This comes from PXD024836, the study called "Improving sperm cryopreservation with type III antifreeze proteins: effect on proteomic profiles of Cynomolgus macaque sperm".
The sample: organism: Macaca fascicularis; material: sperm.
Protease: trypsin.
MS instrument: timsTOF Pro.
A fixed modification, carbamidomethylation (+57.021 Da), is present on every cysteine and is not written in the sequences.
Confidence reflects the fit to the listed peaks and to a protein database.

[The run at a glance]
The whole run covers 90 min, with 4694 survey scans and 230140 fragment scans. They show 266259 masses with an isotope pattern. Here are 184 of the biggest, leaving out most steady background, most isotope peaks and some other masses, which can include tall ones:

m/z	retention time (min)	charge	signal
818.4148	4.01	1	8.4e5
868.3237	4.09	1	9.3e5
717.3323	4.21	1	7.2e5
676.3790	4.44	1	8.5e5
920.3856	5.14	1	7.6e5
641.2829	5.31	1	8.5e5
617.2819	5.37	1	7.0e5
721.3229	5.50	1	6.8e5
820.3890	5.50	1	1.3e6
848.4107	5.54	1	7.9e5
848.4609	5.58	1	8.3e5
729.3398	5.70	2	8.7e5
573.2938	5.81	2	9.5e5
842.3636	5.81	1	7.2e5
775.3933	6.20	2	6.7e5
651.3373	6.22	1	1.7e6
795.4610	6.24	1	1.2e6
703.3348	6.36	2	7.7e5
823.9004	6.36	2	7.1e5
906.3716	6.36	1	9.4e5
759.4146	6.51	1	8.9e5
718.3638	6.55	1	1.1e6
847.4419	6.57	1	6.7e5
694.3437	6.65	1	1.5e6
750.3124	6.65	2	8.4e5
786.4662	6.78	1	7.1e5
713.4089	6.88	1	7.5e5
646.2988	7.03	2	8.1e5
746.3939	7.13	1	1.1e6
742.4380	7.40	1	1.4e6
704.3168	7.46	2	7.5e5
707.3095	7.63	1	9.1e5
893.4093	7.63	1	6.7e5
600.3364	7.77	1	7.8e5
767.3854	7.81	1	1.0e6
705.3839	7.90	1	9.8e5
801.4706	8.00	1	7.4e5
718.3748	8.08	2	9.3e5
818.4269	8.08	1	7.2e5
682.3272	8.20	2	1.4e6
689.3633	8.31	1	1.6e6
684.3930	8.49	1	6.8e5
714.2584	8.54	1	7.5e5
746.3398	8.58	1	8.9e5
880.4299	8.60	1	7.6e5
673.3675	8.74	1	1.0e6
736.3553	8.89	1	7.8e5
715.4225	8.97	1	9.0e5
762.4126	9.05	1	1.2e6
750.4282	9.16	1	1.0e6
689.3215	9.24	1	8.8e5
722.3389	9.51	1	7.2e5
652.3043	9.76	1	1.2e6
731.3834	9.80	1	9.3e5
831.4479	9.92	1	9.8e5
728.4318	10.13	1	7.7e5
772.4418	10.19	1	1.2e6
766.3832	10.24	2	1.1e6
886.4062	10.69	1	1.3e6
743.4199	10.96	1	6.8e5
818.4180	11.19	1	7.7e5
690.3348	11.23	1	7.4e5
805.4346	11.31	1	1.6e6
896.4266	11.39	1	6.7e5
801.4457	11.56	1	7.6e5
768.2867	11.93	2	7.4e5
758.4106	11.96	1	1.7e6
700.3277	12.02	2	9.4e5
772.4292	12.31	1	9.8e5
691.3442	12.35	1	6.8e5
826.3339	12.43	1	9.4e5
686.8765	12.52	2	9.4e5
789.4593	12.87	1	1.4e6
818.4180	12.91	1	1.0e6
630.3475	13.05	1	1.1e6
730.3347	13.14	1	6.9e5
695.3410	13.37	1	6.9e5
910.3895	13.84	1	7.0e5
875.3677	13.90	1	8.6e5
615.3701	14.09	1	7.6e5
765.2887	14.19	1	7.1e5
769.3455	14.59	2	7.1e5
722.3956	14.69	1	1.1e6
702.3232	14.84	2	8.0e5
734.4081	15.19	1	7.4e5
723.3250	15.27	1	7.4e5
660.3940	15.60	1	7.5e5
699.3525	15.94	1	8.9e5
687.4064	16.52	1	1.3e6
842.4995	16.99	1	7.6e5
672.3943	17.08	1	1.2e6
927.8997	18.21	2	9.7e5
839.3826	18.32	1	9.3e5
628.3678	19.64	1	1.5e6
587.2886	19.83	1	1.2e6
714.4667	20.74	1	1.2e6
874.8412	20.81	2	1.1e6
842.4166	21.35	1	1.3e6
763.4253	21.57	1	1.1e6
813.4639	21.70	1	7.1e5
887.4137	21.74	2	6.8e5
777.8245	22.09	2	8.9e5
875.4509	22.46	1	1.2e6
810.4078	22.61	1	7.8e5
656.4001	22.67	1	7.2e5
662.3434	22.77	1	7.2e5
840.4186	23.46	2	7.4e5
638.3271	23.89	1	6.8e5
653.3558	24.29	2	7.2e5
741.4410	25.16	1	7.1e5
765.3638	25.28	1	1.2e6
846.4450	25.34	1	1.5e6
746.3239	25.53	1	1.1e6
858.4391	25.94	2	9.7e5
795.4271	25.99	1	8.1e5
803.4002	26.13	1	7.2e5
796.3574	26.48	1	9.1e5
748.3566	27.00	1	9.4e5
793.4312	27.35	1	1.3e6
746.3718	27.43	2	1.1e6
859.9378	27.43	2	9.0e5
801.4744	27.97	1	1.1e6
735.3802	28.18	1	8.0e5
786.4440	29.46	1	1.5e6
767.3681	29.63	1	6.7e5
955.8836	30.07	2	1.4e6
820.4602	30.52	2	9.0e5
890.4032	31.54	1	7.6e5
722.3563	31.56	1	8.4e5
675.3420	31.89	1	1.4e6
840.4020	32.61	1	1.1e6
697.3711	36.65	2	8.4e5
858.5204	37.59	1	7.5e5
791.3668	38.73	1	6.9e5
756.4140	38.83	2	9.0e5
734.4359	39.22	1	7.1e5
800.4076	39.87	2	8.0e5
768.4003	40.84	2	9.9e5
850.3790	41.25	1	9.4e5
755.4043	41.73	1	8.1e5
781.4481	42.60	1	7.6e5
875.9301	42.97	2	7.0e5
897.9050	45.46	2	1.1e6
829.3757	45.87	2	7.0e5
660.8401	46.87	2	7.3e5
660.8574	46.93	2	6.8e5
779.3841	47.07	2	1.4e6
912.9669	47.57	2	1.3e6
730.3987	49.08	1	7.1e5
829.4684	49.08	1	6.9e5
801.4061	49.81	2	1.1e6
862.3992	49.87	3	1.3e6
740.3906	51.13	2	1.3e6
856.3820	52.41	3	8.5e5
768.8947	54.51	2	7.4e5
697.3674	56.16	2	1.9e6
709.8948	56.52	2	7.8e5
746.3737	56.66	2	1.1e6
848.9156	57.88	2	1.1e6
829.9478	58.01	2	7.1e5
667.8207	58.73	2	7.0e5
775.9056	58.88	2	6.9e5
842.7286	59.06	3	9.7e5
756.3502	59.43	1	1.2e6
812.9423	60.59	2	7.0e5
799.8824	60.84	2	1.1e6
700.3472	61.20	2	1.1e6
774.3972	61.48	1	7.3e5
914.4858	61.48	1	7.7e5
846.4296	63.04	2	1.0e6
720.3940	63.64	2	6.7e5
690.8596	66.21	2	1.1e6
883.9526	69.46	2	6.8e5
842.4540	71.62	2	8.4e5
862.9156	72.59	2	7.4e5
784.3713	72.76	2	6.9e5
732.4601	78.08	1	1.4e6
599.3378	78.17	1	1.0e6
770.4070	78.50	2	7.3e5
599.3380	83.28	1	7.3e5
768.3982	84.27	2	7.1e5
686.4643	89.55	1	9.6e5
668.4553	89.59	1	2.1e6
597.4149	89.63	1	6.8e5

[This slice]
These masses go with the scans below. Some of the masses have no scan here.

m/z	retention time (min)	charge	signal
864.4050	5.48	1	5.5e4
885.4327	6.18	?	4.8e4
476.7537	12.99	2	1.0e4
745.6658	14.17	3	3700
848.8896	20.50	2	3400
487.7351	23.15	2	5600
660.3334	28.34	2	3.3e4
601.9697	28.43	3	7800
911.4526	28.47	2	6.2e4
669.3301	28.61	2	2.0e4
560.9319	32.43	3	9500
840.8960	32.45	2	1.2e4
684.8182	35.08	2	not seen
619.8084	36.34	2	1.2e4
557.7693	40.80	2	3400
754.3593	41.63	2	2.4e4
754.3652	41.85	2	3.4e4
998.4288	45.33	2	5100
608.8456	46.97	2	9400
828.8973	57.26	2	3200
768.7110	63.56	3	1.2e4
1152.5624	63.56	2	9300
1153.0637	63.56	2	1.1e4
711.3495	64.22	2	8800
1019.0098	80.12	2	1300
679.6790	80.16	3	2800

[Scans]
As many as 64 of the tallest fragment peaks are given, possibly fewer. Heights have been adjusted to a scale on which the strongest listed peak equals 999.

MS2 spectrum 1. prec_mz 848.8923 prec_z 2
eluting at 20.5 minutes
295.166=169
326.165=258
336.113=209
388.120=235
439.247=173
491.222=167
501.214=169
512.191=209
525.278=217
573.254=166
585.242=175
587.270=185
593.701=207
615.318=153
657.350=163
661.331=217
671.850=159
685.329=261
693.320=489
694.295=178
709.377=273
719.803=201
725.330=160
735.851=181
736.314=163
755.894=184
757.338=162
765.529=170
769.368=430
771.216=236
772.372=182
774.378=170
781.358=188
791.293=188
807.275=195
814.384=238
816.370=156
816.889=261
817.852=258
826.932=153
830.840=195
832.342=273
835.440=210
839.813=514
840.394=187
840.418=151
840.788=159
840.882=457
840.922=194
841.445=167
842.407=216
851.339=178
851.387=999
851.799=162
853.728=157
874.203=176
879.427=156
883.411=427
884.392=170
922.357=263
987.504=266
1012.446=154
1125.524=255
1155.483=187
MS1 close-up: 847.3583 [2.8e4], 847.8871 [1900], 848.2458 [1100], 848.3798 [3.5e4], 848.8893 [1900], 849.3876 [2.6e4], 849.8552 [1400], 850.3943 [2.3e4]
Fragment assignments: 525.278 y4+; 769.368 y6+ +PM(+15.99); 883.411 y7+ +N; 1012.446 y8+ +E; 1125.524 y9+ +L; 685.329 b6+; 814.384 b7+ +E; 1155.483 b10-NH3+; 816.889 precursor-CH4SO++; 840.394 precursor-NH3++
Match: ALEEELENPM(+15.99)NVHR 0.60

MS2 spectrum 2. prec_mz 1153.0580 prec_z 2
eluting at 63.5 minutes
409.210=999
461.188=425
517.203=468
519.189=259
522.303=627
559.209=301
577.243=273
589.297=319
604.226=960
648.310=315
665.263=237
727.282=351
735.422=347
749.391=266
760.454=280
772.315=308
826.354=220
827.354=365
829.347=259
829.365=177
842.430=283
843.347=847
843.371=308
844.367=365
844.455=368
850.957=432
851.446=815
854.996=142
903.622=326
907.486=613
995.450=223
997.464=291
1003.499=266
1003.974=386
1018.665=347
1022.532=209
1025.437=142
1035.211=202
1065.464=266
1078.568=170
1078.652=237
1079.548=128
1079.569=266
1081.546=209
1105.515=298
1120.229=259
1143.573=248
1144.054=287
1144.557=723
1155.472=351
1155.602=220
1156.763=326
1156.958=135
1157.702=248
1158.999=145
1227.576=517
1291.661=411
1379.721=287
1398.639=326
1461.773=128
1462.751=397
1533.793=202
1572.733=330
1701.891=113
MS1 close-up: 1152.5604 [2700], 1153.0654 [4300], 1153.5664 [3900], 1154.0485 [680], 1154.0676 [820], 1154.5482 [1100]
Fragment assignments: 522.303 y4+; 735.422 y6+ +NV; 907.486 y8+ +AT; 1022.532 y9+ +N(+0.98); 1079.548 y10+ +G; 1462.751 y14+; 1533.793 y15+ +A; 1701.891 y17+ +PA; 851.446 y17++; 1003.499 y20++ +CGS; 517.203 b5+; 772.315 b8+ +SPA; 843.371 b9+ +A; 1398.639 b15+; 842.430 y17-H2O++; 995.450 b11-H2O+; 1144.054 precursor-H2O++; 1144.557 precursor-NH3++
Match: DAICGSPAAGLNVGN(+0.98)ATNVIFSR 0.75

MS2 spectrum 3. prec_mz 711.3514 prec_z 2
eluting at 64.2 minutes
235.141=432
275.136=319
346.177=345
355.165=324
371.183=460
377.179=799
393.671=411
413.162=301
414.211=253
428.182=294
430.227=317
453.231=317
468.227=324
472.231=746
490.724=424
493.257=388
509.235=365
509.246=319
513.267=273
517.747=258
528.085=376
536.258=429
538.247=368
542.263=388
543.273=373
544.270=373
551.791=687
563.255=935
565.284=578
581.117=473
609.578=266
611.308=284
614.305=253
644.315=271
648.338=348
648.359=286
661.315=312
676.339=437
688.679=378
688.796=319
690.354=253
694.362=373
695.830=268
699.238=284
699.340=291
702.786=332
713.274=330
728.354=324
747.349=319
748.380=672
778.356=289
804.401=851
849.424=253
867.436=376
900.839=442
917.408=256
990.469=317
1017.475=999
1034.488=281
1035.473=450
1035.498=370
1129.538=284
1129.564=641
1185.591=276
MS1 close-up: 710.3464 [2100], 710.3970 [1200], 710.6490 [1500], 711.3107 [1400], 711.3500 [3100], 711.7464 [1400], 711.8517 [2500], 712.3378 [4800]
Fragment assignments: 275.136 y3+ +AAN; 377.179 b3+ +YVN; 563.255 b4+ +W; 676.339 b5+ +I; 804.401 b6+ +Q; 1034.488 b8+ +Q(+0.98)T; 371.183 y4-NH3+; 472.231 y5-NH3+; 728.354 y7-H2O+; 1017.475 b8-NH3+; 1129.564 b9-H2O+; 235.141 a2+; 414.211 internal NWI
Match: YVNWIQQ(+0.98)TIAAN 0.90; alternatively YVNWIQ(+0.98)QTIAAN 0.10
The peaks do not settle the modification site.

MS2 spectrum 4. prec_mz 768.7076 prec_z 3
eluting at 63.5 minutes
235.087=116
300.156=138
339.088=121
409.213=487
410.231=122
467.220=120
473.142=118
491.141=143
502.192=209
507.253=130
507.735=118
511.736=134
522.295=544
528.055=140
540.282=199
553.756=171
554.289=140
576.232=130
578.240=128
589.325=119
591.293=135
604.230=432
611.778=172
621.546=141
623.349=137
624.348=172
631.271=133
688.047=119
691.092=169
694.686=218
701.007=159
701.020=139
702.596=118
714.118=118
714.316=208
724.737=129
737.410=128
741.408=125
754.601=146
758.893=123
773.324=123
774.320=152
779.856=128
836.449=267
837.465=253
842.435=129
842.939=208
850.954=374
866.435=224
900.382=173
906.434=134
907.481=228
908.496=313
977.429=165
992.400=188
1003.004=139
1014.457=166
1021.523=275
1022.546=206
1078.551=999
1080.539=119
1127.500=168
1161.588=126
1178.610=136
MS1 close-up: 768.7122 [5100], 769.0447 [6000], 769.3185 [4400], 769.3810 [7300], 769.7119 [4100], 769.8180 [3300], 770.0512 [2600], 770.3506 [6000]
Fragment assignments: 409.213 y3+ +FSR; 522.295 y4+ +I; 836.449 y7+ +TNV; 907.481 y8+ +A; 1021.523 y9+ +N; 1078.551 y10+ +G; 589.325 y11++ +V; 850.954 y17++; 1003.004 y20++ +CGS; 300.156 b3+ +DAI; 604.230 b6+ +CGS; 900.382 b10+; 1127.500 b12+ +LN; 842.435 y17-NH3++; 842.939 y17-NH3++ M+1
Match: DAICGSPAAGLNVGNATNVIFSR 0.90

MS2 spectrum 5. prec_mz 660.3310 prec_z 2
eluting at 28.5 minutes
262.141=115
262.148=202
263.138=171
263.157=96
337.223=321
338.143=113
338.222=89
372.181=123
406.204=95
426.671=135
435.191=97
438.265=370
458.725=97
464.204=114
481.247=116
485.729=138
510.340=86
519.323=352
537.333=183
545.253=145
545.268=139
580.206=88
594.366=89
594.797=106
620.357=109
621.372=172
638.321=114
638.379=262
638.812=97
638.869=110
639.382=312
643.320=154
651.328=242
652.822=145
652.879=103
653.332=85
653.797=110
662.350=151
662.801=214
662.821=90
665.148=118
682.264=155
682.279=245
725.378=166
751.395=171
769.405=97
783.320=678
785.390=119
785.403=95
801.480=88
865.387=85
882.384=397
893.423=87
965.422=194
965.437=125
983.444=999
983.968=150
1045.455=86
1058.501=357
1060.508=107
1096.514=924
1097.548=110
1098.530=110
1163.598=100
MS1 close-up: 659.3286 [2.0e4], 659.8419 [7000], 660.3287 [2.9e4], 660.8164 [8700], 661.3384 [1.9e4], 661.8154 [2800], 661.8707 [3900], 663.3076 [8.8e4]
Fragment assignments: -
Match: not identified

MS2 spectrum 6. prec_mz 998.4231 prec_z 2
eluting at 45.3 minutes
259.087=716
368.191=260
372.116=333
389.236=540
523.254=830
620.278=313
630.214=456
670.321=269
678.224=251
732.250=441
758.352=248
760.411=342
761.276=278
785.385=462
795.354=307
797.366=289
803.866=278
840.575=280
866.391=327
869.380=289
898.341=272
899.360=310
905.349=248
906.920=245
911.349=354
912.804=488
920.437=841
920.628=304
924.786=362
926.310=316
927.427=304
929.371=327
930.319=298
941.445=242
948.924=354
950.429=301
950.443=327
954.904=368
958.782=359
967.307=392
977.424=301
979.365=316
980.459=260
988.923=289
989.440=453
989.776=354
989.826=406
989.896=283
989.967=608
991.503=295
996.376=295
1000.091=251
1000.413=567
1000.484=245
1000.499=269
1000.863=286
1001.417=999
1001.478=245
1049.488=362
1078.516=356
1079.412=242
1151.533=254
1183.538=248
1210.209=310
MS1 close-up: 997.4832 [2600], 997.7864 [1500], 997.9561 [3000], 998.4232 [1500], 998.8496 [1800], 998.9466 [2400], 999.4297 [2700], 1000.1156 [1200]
Fragment assignments: 389.236 y3+ +LEK; 760.411 y7+; 920.437 y8+ +C; 1049.488 y9+ +E; 803.866 y14++; 869.380 y15++ +M; 259.087 b2+ +EE; 761.276 b6+; 795.354 y14-NH3++; 372.116 b3-H2O+; 929.371 b8-H2O+; 989.440 precursor-H2O++; 989.896 precursor-NH3++
Match: EEMQQDSVECATQALEK 0.80

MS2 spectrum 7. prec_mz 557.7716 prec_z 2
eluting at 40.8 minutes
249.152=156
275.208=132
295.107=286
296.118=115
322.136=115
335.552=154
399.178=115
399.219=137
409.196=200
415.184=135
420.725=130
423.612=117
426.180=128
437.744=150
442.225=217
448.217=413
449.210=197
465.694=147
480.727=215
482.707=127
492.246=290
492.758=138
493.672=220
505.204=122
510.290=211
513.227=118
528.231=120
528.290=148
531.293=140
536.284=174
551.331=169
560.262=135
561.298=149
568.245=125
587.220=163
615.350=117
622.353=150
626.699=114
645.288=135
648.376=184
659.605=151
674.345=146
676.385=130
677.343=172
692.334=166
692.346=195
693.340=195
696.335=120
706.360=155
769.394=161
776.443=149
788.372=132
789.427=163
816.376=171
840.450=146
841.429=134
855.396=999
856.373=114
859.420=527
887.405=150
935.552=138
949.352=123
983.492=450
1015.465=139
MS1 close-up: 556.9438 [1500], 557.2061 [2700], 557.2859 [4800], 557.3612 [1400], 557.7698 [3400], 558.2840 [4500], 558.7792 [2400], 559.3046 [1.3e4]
Fragment assignments: 448.217 y3+ +WDK; 561.298 y4+ +I; 692.346 y5+ +M; 855.396 y6+ +Y; 983.492 y7+ +K; 492.246 y7++; 674.345 y5-H2O+; 536.284 internal KYMI
Match: MKYMIWDK 0.99

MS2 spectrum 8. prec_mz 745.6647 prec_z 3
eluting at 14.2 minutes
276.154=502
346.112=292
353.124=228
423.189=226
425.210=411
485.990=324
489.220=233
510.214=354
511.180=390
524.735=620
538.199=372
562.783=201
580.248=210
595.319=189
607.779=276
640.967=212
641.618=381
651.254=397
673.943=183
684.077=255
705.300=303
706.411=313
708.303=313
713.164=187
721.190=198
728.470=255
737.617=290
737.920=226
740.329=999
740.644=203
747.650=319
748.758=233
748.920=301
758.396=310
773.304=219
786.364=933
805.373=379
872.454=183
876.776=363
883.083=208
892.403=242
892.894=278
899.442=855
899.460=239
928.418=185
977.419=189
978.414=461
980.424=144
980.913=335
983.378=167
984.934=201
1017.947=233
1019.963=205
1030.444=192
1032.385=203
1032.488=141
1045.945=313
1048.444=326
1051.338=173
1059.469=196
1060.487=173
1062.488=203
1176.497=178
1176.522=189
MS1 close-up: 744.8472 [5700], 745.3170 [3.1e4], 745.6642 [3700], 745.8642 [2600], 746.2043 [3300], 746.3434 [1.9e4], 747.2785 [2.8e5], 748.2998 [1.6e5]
Fragment assignments: 276.154 y2+ +EK; 805.373 y7+; 977.419 y9+ +GD; 489.220 y9++; 524.735 y10++ +A; 1176.522 y11+ +Q; 1017.947 y18++; 786.364 b7+; 899.460 b8+ +L; 980.424 b18++; 1030.444 y10-H2O+; 580.248 y11-NH3++
Match: LSDHGLYLCQAGDGSNRDEK 0.90

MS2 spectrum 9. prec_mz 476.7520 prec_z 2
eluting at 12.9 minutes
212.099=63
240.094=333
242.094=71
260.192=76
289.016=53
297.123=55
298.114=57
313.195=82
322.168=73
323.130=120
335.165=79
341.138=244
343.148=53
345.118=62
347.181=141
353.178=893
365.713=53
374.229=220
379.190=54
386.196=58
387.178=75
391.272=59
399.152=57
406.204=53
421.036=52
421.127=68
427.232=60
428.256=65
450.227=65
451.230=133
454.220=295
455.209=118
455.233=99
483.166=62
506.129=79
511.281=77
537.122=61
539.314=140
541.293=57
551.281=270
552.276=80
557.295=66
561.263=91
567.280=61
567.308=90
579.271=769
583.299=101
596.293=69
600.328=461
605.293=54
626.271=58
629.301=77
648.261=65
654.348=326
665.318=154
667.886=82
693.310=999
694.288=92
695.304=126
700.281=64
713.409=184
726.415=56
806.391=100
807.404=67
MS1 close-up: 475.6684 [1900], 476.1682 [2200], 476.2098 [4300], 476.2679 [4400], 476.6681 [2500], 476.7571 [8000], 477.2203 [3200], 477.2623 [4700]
Fragment assignments: 260.192 y2+ +LK; 374.229 y3+ +N; 600.328 y5+ +PE; 713.409 y6+ +L; 240.094 b2+ +QE(-18.01); 353.178 b3+ +L; 450.227 b4+ +P; 579.271 b5+ +E; 693.310 b6+ +N; 806.391 b7+ +L; 583.299 y5-NH3+; 807.404 y7-NH3+; 335.165 b3-H2O+; 561.263 b5-H2O+; 212.099 a2+; 665.318 a6+; 323.130 internal PEN-H2O; 341.138 internal PEN; 454.220 internal LPEN
Match: QE(-18.01)LPENLK 0.90

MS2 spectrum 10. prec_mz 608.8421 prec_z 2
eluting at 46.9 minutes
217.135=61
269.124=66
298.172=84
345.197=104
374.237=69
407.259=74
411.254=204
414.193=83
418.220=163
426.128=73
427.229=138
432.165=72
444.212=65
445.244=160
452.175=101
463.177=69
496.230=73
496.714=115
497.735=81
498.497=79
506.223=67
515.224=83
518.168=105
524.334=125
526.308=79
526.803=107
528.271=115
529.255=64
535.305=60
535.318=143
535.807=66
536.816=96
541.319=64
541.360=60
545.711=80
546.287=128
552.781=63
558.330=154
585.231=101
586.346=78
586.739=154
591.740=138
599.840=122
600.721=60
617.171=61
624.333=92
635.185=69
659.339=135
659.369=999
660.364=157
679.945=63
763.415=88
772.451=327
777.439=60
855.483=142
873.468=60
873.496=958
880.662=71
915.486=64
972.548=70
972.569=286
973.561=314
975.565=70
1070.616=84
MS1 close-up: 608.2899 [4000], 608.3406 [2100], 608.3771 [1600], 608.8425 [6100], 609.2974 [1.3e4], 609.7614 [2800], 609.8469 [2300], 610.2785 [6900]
Fragment assignments: 546.287 y5+; 659.369 y6+ +L; 772.451 y7+ +I; 873.496 y8+ +T; 972.569 y9+ +V; 535.318 y10++ +P; 445.244 b4+; 558.330 b5+ +I; 529.255 y5-NH3+; 855.483 y8-H2O+; 526.308 y10-H2O++; 526.803 y10-NH3++; 427.229 b4-H2O+; 217.135 a2+; 599.840 precursor-H2O++
Match: FPVTILQN(+0.98)GVK 0.98

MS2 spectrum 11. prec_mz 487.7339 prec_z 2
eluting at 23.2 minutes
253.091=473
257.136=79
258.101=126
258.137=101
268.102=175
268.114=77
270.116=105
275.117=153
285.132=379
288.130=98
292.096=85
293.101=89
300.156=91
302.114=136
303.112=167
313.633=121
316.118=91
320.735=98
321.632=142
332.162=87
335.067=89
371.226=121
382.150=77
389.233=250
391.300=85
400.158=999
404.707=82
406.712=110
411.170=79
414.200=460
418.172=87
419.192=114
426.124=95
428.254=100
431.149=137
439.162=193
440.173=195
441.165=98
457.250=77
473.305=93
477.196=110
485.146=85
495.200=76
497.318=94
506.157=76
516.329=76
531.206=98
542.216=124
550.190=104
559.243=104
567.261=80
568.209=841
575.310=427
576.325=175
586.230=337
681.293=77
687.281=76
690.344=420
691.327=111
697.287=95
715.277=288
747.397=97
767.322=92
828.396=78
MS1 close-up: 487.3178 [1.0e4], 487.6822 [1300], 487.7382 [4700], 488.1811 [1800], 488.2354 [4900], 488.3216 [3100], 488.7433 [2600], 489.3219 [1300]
Fragment assignments: 389.233 y3+ +ELK; 575.310 y4+ +W; 690.344 y5+ +D; 414.200 y6++ +H; 285.132 b2+ +FH; 400.158 b3+ +D; 586.230 b4+ +W; 715.277 b5+ +E; 371.226 y3-H2O+; 382.150 b3-H2O+; 257.136 a2+; 687.281 a5+; 431.149 internal DWE; 568.209 internal HDWE
Match: FHDWELK 0.98

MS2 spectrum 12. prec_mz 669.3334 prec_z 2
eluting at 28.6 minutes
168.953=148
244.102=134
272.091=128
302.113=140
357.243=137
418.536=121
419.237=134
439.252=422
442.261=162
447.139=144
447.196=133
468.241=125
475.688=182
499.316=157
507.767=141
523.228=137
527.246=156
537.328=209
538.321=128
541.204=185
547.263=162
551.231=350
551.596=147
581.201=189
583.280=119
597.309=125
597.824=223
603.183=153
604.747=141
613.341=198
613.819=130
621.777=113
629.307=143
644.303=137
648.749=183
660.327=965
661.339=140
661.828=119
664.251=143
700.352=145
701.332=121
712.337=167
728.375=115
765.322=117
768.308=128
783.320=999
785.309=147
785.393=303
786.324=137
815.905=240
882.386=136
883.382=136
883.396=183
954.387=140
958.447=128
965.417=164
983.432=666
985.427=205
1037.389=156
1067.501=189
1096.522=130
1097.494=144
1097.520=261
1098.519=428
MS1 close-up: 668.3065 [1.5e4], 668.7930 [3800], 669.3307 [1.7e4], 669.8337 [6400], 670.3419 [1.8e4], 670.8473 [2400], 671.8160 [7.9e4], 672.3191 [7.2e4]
Fragment assignments: 783.320 y7+; 882.386 y8+ +V; 983.432 y9+ +T; 1096.522 y10+ +I; 765.322 y7-H2O+; 965.417 y9-H2O+; 439.252 b4-NH3+; 538.321 b5-NH3+; 660.327 precursor-H2O++; 883.382 y8+ M+1
Match: QLITVTMSSDSR 0.90

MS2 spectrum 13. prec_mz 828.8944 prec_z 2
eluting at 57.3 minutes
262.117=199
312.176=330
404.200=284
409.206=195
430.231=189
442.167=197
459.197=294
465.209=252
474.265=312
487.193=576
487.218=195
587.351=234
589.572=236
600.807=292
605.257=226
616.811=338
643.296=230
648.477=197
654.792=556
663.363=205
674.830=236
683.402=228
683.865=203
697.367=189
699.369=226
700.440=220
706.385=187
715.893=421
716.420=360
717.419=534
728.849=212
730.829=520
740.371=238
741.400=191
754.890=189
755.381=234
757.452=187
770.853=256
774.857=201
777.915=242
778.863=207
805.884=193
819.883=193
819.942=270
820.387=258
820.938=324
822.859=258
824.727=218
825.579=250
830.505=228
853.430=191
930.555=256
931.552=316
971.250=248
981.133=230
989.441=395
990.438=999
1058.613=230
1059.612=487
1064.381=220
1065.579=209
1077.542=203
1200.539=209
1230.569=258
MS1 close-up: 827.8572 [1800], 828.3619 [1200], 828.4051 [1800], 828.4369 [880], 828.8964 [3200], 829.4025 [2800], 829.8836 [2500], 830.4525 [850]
Fragment assignments: 312.176 y2+ +HR; 989.441 y8+; 1230.569 y10+ +LQ; 730.829 y12++ +TE; 853.430 b8+; 409.206 b4-H2O+; 819.883 precursor-H2O++; 820.387 precursor-NH3++
Match: PVTELQGQTDFEHR 0.50

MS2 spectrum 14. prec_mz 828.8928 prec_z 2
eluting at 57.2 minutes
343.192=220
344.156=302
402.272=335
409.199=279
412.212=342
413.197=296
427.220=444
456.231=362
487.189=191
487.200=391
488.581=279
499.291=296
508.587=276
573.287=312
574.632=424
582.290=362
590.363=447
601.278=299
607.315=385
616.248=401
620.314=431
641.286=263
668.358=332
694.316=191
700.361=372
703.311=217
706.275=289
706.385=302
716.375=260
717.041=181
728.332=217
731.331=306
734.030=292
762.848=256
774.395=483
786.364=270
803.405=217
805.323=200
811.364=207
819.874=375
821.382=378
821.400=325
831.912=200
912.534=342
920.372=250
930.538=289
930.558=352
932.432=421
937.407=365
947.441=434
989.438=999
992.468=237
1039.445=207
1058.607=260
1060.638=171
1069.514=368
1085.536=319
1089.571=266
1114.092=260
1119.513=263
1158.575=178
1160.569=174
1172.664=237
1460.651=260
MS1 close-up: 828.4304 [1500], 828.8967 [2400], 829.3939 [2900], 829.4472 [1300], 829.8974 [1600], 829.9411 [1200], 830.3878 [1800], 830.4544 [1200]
Fragment assignments: 703.311 y5+; 932.432 y7+ +QT; 989.438 y8+ +G; 1460.651 y12+; 427.220 b4+; 668.358 b6+ +LQ; 1069.514 b10+; 409.199 b4-H2O+
Match: PVTELQGQTDFEHR 0.65

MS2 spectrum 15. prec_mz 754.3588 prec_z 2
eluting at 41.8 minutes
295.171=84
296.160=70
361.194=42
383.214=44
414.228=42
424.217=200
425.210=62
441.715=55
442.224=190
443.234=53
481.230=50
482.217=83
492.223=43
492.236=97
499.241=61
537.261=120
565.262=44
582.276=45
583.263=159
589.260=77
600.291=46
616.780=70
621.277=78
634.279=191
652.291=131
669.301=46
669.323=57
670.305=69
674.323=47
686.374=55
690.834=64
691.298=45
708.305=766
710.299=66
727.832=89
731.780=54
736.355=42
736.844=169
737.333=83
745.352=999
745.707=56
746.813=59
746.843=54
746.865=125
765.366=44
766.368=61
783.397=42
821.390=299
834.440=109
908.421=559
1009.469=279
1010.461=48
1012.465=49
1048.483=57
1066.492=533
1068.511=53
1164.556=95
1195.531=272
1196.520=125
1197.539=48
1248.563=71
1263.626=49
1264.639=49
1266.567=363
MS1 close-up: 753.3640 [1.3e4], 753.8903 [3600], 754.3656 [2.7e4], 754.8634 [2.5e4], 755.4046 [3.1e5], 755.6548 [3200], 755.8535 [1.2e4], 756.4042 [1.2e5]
Fragment assignments: 361.194 y2+ +WR; 492.236 y3+ +M; 621.277 y4+ +E; 708.305 y5+ +S; 821.390 y6+ +I; 908.421 y7+ +S; 1009.469 y8+ +T; 1066.492 y9+ +G; 1195.531 y10+ +E; 1266.567 y11+ +A; 442.224 b4+; 499.241 b5+ +G; 600.291 b6+ +T; 1048.483 y9-H2O+; 589.260 y10-H2O++; 1248.563 y11-H2O+; 295.171 b3-H2O+; 296.160 b3-NH3+; 424.217 b4-H2O+; 481.230 b5-H2O+; 482.217 b5-NH3+; 582.276 b6-H2O+; 583.263 b6-NH3+; 669.323 b7-H2O+; 670.305 b7-NH3+; 414.228 a4+; 745.352 precursor-H2O++
Match: QIAEGTSISEMWR 0.99

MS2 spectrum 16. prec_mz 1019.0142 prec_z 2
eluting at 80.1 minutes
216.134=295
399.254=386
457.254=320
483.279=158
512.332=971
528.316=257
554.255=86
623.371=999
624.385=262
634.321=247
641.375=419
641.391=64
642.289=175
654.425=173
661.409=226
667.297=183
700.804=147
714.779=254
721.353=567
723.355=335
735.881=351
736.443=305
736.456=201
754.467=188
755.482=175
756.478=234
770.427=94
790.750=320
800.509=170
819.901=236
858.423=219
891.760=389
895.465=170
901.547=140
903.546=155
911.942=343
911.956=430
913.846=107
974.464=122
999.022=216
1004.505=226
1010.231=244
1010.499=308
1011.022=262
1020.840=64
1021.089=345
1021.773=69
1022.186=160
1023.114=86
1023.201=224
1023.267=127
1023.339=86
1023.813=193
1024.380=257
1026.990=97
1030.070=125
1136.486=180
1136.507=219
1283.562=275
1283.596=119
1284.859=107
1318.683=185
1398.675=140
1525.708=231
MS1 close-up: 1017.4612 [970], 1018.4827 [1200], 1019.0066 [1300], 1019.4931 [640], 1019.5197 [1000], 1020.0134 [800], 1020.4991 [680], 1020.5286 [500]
Fragment assignments: 721.353 y6+; 858.423 y7+ +H; 1136.507 y9+ +YD; 1283.596 y10+ +F; 642.289 y10++; 1525.708 y12+ +EL; 819.901 y13++ +L; 911.956 y15++ +AL; 399.254 b4+; 641.391 b6+ +LE; 754.467 b7+ +L; 901.547 b8+ +F; 623.371 b6-H2O+; 736.456 b7-H2O+; 1010.499 precursor-NH3++
Match: TLALLELFYDHSSQMLR 0.99

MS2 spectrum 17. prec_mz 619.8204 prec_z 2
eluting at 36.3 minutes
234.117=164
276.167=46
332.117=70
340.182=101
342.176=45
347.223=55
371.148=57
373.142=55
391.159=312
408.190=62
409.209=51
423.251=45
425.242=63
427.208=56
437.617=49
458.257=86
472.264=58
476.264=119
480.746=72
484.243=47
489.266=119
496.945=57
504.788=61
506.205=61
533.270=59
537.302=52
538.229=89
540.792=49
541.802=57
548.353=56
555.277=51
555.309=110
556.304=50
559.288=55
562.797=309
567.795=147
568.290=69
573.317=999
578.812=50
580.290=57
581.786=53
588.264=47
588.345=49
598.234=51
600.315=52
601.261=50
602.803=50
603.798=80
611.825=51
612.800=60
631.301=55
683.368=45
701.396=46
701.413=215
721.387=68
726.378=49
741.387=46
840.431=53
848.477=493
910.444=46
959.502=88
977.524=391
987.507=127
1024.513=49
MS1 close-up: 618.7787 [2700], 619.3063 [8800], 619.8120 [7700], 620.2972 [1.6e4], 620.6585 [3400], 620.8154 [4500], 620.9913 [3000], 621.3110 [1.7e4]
Fragment assignments: 347.223 y3+ +LSK; 476.264 y4+ +E; 573.317 y5+ +P; 701.413 y6+ +K; 848.477 y7+ +F; 977.524 y8+ +E; 489.266 y8++; 562.797 y9++ +F; 391.159 b3+ +NFE; 538.229 b4+ +F; 458.257 y4-H2O+; 555.309 y5-H2O+; 556.304 y5-NH3+; 959.502 y8-H2O+; 480.746 y8-NH3++; 373.142 b3-H2O+; 276.167 internal FK; 340.182 internal PEL
Match: NFEFKPELSK 0.99

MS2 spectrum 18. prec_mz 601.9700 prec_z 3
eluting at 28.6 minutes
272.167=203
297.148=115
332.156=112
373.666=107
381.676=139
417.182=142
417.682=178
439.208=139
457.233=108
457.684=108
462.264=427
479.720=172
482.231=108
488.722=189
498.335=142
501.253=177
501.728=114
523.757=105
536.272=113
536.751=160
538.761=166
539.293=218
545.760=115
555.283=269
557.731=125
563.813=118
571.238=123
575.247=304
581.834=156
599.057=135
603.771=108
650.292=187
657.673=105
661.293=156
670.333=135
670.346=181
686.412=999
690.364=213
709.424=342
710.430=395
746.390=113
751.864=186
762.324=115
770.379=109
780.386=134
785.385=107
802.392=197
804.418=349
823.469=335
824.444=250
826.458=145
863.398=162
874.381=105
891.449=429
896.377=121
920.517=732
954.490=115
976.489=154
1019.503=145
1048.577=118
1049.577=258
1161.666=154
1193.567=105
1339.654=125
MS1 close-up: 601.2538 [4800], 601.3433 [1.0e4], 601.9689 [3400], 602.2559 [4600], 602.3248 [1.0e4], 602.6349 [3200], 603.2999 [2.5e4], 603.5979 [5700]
Fragment assignments: 272.167 y2+ +PR; 709.424 y6+; 824.444 y7+ +D; 1339.654 y11+; 670.346 y11++; 751.864 y12++ +Y; 802.392 y13++ +T; 1193.567 y10-H2O+
Match: SITYKEEEDLT(-18.01)LQPR 0.35

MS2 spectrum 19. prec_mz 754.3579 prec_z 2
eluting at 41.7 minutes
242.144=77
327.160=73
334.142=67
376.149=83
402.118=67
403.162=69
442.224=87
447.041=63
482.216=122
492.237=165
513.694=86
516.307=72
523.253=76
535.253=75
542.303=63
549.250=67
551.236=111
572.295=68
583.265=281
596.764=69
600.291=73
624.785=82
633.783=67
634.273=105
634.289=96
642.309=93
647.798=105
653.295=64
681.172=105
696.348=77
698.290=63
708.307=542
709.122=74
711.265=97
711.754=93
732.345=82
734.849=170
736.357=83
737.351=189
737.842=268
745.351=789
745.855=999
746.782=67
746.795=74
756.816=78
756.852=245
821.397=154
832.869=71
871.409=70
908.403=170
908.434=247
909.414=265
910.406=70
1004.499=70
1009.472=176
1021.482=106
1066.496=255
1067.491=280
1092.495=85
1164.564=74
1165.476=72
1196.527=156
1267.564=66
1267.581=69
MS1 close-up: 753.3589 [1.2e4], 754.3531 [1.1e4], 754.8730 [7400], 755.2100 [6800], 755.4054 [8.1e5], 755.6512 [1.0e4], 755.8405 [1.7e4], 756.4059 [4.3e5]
Same precursor as scan 15 and at about the same time. Shared peaks include scan 15's b4+, b6+, y3+, y5+, y6+, y7+, y8+ and y9+.
Fragment assignments: 492.237 y3+ +MWR; 708.307 y5+ +SE; 821.397 y6+ +I; 908.434 y7+ +S; 1009.472 y8+ +T; 1066.496 y9+ +G; 633.783 y11++ +AE; 442.224 b4+; 600.291 b6+ +GT; 624.785 y11-H2O++; 482.216 b5-NH3+; 583.265 b6-NH3+; 745.351 precursor-H2O++; 745.855 precursor-NH3++; 634.289 y11++ M+1; 1067.491 y9+ M+1
Match: QIAEGTSISEMWR 0.99

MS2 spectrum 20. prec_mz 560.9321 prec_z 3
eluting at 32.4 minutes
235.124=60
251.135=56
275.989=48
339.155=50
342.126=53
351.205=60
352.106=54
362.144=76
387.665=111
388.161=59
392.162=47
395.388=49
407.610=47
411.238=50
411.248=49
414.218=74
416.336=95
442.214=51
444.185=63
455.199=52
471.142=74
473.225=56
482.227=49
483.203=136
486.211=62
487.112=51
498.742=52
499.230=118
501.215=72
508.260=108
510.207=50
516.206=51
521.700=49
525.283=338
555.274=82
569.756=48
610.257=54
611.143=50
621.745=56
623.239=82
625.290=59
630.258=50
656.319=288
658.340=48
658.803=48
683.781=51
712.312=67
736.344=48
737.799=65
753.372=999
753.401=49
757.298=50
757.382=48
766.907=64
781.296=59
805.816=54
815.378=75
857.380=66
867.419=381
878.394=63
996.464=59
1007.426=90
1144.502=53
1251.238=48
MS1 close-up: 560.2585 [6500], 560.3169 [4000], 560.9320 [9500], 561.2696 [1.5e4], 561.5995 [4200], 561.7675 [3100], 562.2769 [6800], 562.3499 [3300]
Fragment assignments: 411.248 y3+ +VHR; 525.283 y4+ +N; 656.319 y5+ +M; 753.372 y6+ +P; 867.419 y7+ +N; 996.464 y8+ +E; 498.742 y8++; 555.274 y9++ +L; 508.260 y4-NH3+; 736.344 y6-NH3+; 486.211 internal ELEN; 501.215 internal LEEE
Match: ALEEELENPMNVHR 0.99

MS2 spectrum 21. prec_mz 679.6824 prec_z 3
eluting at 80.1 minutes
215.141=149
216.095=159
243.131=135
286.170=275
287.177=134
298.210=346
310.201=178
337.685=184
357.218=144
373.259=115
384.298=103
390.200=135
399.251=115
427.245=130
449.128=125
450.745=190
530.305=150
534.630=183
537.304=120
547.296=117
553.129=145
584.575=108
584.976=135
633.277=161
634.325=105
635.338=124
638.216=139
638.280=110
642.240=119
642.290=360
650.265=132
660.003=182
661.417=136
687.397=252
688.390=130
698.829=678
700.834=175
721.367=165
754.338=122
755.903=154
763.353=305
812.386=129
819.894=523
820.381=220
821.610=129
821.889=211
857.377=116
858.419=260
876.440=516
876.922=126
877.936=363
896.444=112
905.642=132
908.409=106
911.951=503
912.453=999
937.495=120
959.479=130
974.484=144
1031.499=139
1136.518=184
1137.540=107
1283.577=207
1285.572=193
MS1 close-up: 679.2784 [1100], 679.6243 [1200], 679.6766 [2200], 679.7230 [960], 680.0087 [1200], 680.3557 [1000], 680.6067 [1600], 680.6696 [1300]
Same neutral mass as scan 16, at another charge and at about the same time. The peaks in common include that scan's b4+, y6+, y7+, y9+, y10+, y10++, y13++ and y15++.
Fragment assignments: 547.296 y4+; 634.325 y5+ +S; 721.367 y6+ +S; 858.419 y7+ +H; 1136.518 y9+ +YD; 1283.577 y10+ +F; 642.290 y10++; 698.829 y11++ +L; 763.353 y12++ +E; 819.894 y13++ +L; 876.440 y14++ +L; 911.951 y15++ +A; 215.141 b2+ +TL; 286.170 b3+ +A; 399.251 b4+ +L; 633.277 y10-H2O++; 754.338 y12-H2O++; 959.479 y16-H2O++; 298.210 internal LAL; 390.200 internal ELF; 912.453 y15++ M+1
Match: TLALLELFYDHSSQMLR 0.99

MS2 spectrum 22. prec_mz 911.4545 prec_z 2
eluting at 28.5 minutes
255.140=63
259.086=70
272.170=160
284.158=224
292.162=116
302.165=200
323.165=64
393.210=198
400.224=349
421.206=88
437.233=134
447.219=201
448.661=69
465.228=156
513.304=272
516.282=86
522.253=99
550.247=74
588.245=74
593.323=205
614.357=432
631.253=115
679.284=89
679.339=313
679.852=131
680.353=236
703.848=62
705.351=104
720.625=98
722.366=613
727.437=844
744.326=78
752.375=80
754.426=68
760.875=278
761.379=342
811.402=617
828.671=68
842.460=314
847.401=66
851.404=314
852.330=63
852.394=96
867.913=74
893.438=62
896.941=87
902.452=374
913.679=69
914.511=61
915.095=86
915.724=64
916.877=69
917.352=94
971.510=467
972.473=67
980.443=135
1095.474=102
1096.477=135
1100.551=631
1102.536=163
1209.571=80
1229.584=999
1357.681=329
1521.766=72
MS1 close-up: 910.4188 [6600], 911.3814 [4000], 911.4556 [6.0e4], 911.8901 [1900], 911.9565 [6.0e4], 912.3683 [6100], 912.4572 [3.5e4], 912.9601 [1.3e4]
Fragment assignments: 272.170 y2+ +PR; 400.224 y3+ +Q; 513.304 y4+ +L; 614.357 y5+ +T; 727.437 y6+ +L; 842.460 y7+ +D; 971.510 y8+ +E; 1100.551 y9+ +E; 1229.584 y10+ +E; 1357.681 y11+ +K; 679.339 y11++; 760.875 y12++ +Y; 811.402 y13++ +T; 302.165 b3+ +SIT; 465.228 b4+ +Y; 593.323 b5+ +K; 722.366 b6+ +E; 851.404 b7+ +E; 980.443 b8+ +E; 1095.474 b9+ +D; 255.140 y2-NH3+; 752.375 y12-NH3++; 284.158 b3-H2O+; 447.219 b4-H2O+; 437.233 a4+; 902.452 precursor-H2O++; 292.162 internal YK; 393.210 internal TYK; 421.206 internal YKE; 522.253 internal TYKE; 550.247 internal YKEE; 761.379 y12++ M+1; 1096.477 b9+ M+1
Match: SITYKEEEDLTLQPR 0.99

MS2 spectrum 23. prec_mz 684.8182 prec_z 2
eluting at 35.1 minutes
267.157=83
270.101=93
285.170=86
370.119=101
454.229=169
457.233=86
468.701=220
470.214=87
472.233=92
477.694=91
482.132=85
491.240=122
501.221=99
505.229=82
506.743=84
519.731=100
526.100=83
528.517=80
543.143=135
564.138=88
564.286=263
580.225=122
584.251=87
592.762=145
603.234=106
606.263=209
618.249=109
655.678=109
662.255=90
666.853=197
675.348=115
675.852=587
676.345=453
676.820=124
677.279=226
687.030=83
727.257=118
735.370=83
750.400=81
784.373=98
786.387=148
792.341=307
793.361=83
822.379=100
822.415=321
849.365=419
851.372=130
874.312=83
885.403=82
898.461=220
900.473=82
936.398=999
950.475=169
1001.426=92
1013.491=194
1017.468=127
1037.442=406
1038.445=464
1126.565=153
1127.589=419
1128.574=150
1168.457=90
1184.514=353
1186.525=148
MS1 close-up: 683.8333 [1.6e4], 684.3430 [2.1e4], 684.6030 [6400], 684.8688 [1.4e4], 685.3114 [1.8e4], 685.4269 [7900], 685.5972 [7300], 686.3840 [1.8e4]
Fragment assignments: 491.240 y4+; 606.263 y5+ +N(+0.98); 792.341 y6+ +W; 849.365 y7+ +G; 936.398 y8+ +S; 468.701 y8++; 1037.442 y9+ +T; 1184.514 y10+ +F; 592.762 y10++; 584.251 y10-NH3++; 1038.445 y9+ M+1
Match: ALFTSGWN(+0.98)NTEK 0.95

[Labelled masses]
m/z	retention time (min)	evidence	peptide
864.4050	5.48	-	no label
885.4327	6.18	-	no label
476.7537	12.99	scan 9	QE(-18.01)LPENLK
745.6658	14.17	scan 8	LSDHGLYLCQAGDGSNRDEK
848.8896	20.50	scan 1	ALEEELENPM(+15.99)NVHR (uncertain)
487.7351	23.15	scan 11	FHDWELK
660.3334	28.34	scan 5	no label
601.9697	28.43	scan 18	SITYKEEEDLT(-18.01)LQPR (only a guess)
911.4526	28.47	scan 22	SITYKEEEDLTLQPR
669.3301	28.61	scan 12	QLITVTMSSDSR
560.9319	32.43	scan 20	ALEEELENPMNVHR
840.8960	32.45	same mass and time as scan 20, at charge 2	ALEEELENPMNVHR
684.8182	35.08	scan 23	ALFTSGWN(+0.98)NTEK
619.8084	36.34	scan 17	NFEFKPELSK
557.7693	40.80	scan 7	MKYMIWDK
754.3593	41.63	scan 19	QIAEGTSISEMWR
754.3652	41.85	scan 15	QIAEGTSISEMWR
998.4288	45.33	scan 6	EEMQQDSVECATQALEK (uncertain)
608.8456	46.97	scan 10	FPVTILQN(+0.98)GVK
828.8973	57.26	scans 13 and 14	PVTELQGQTDFEHR (uncertain)
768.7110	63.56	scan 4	DAICGSPAAGLNVGNATNVIFSR
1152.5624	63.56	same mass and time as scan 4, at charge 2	DAICGSPAAGLNVGNATNVIFSR
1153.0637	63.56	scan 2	DAICGSPAAGLNVGN(+0.98)ATNVIFSR (uncertain)
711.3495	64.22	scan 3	YVNWIQQ(+0.98)TIAAN (site uncertain)
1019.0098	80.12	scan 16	TLALLELFYDHSSQMLR
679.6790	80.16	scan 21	TLALLELFYDHSSQMLR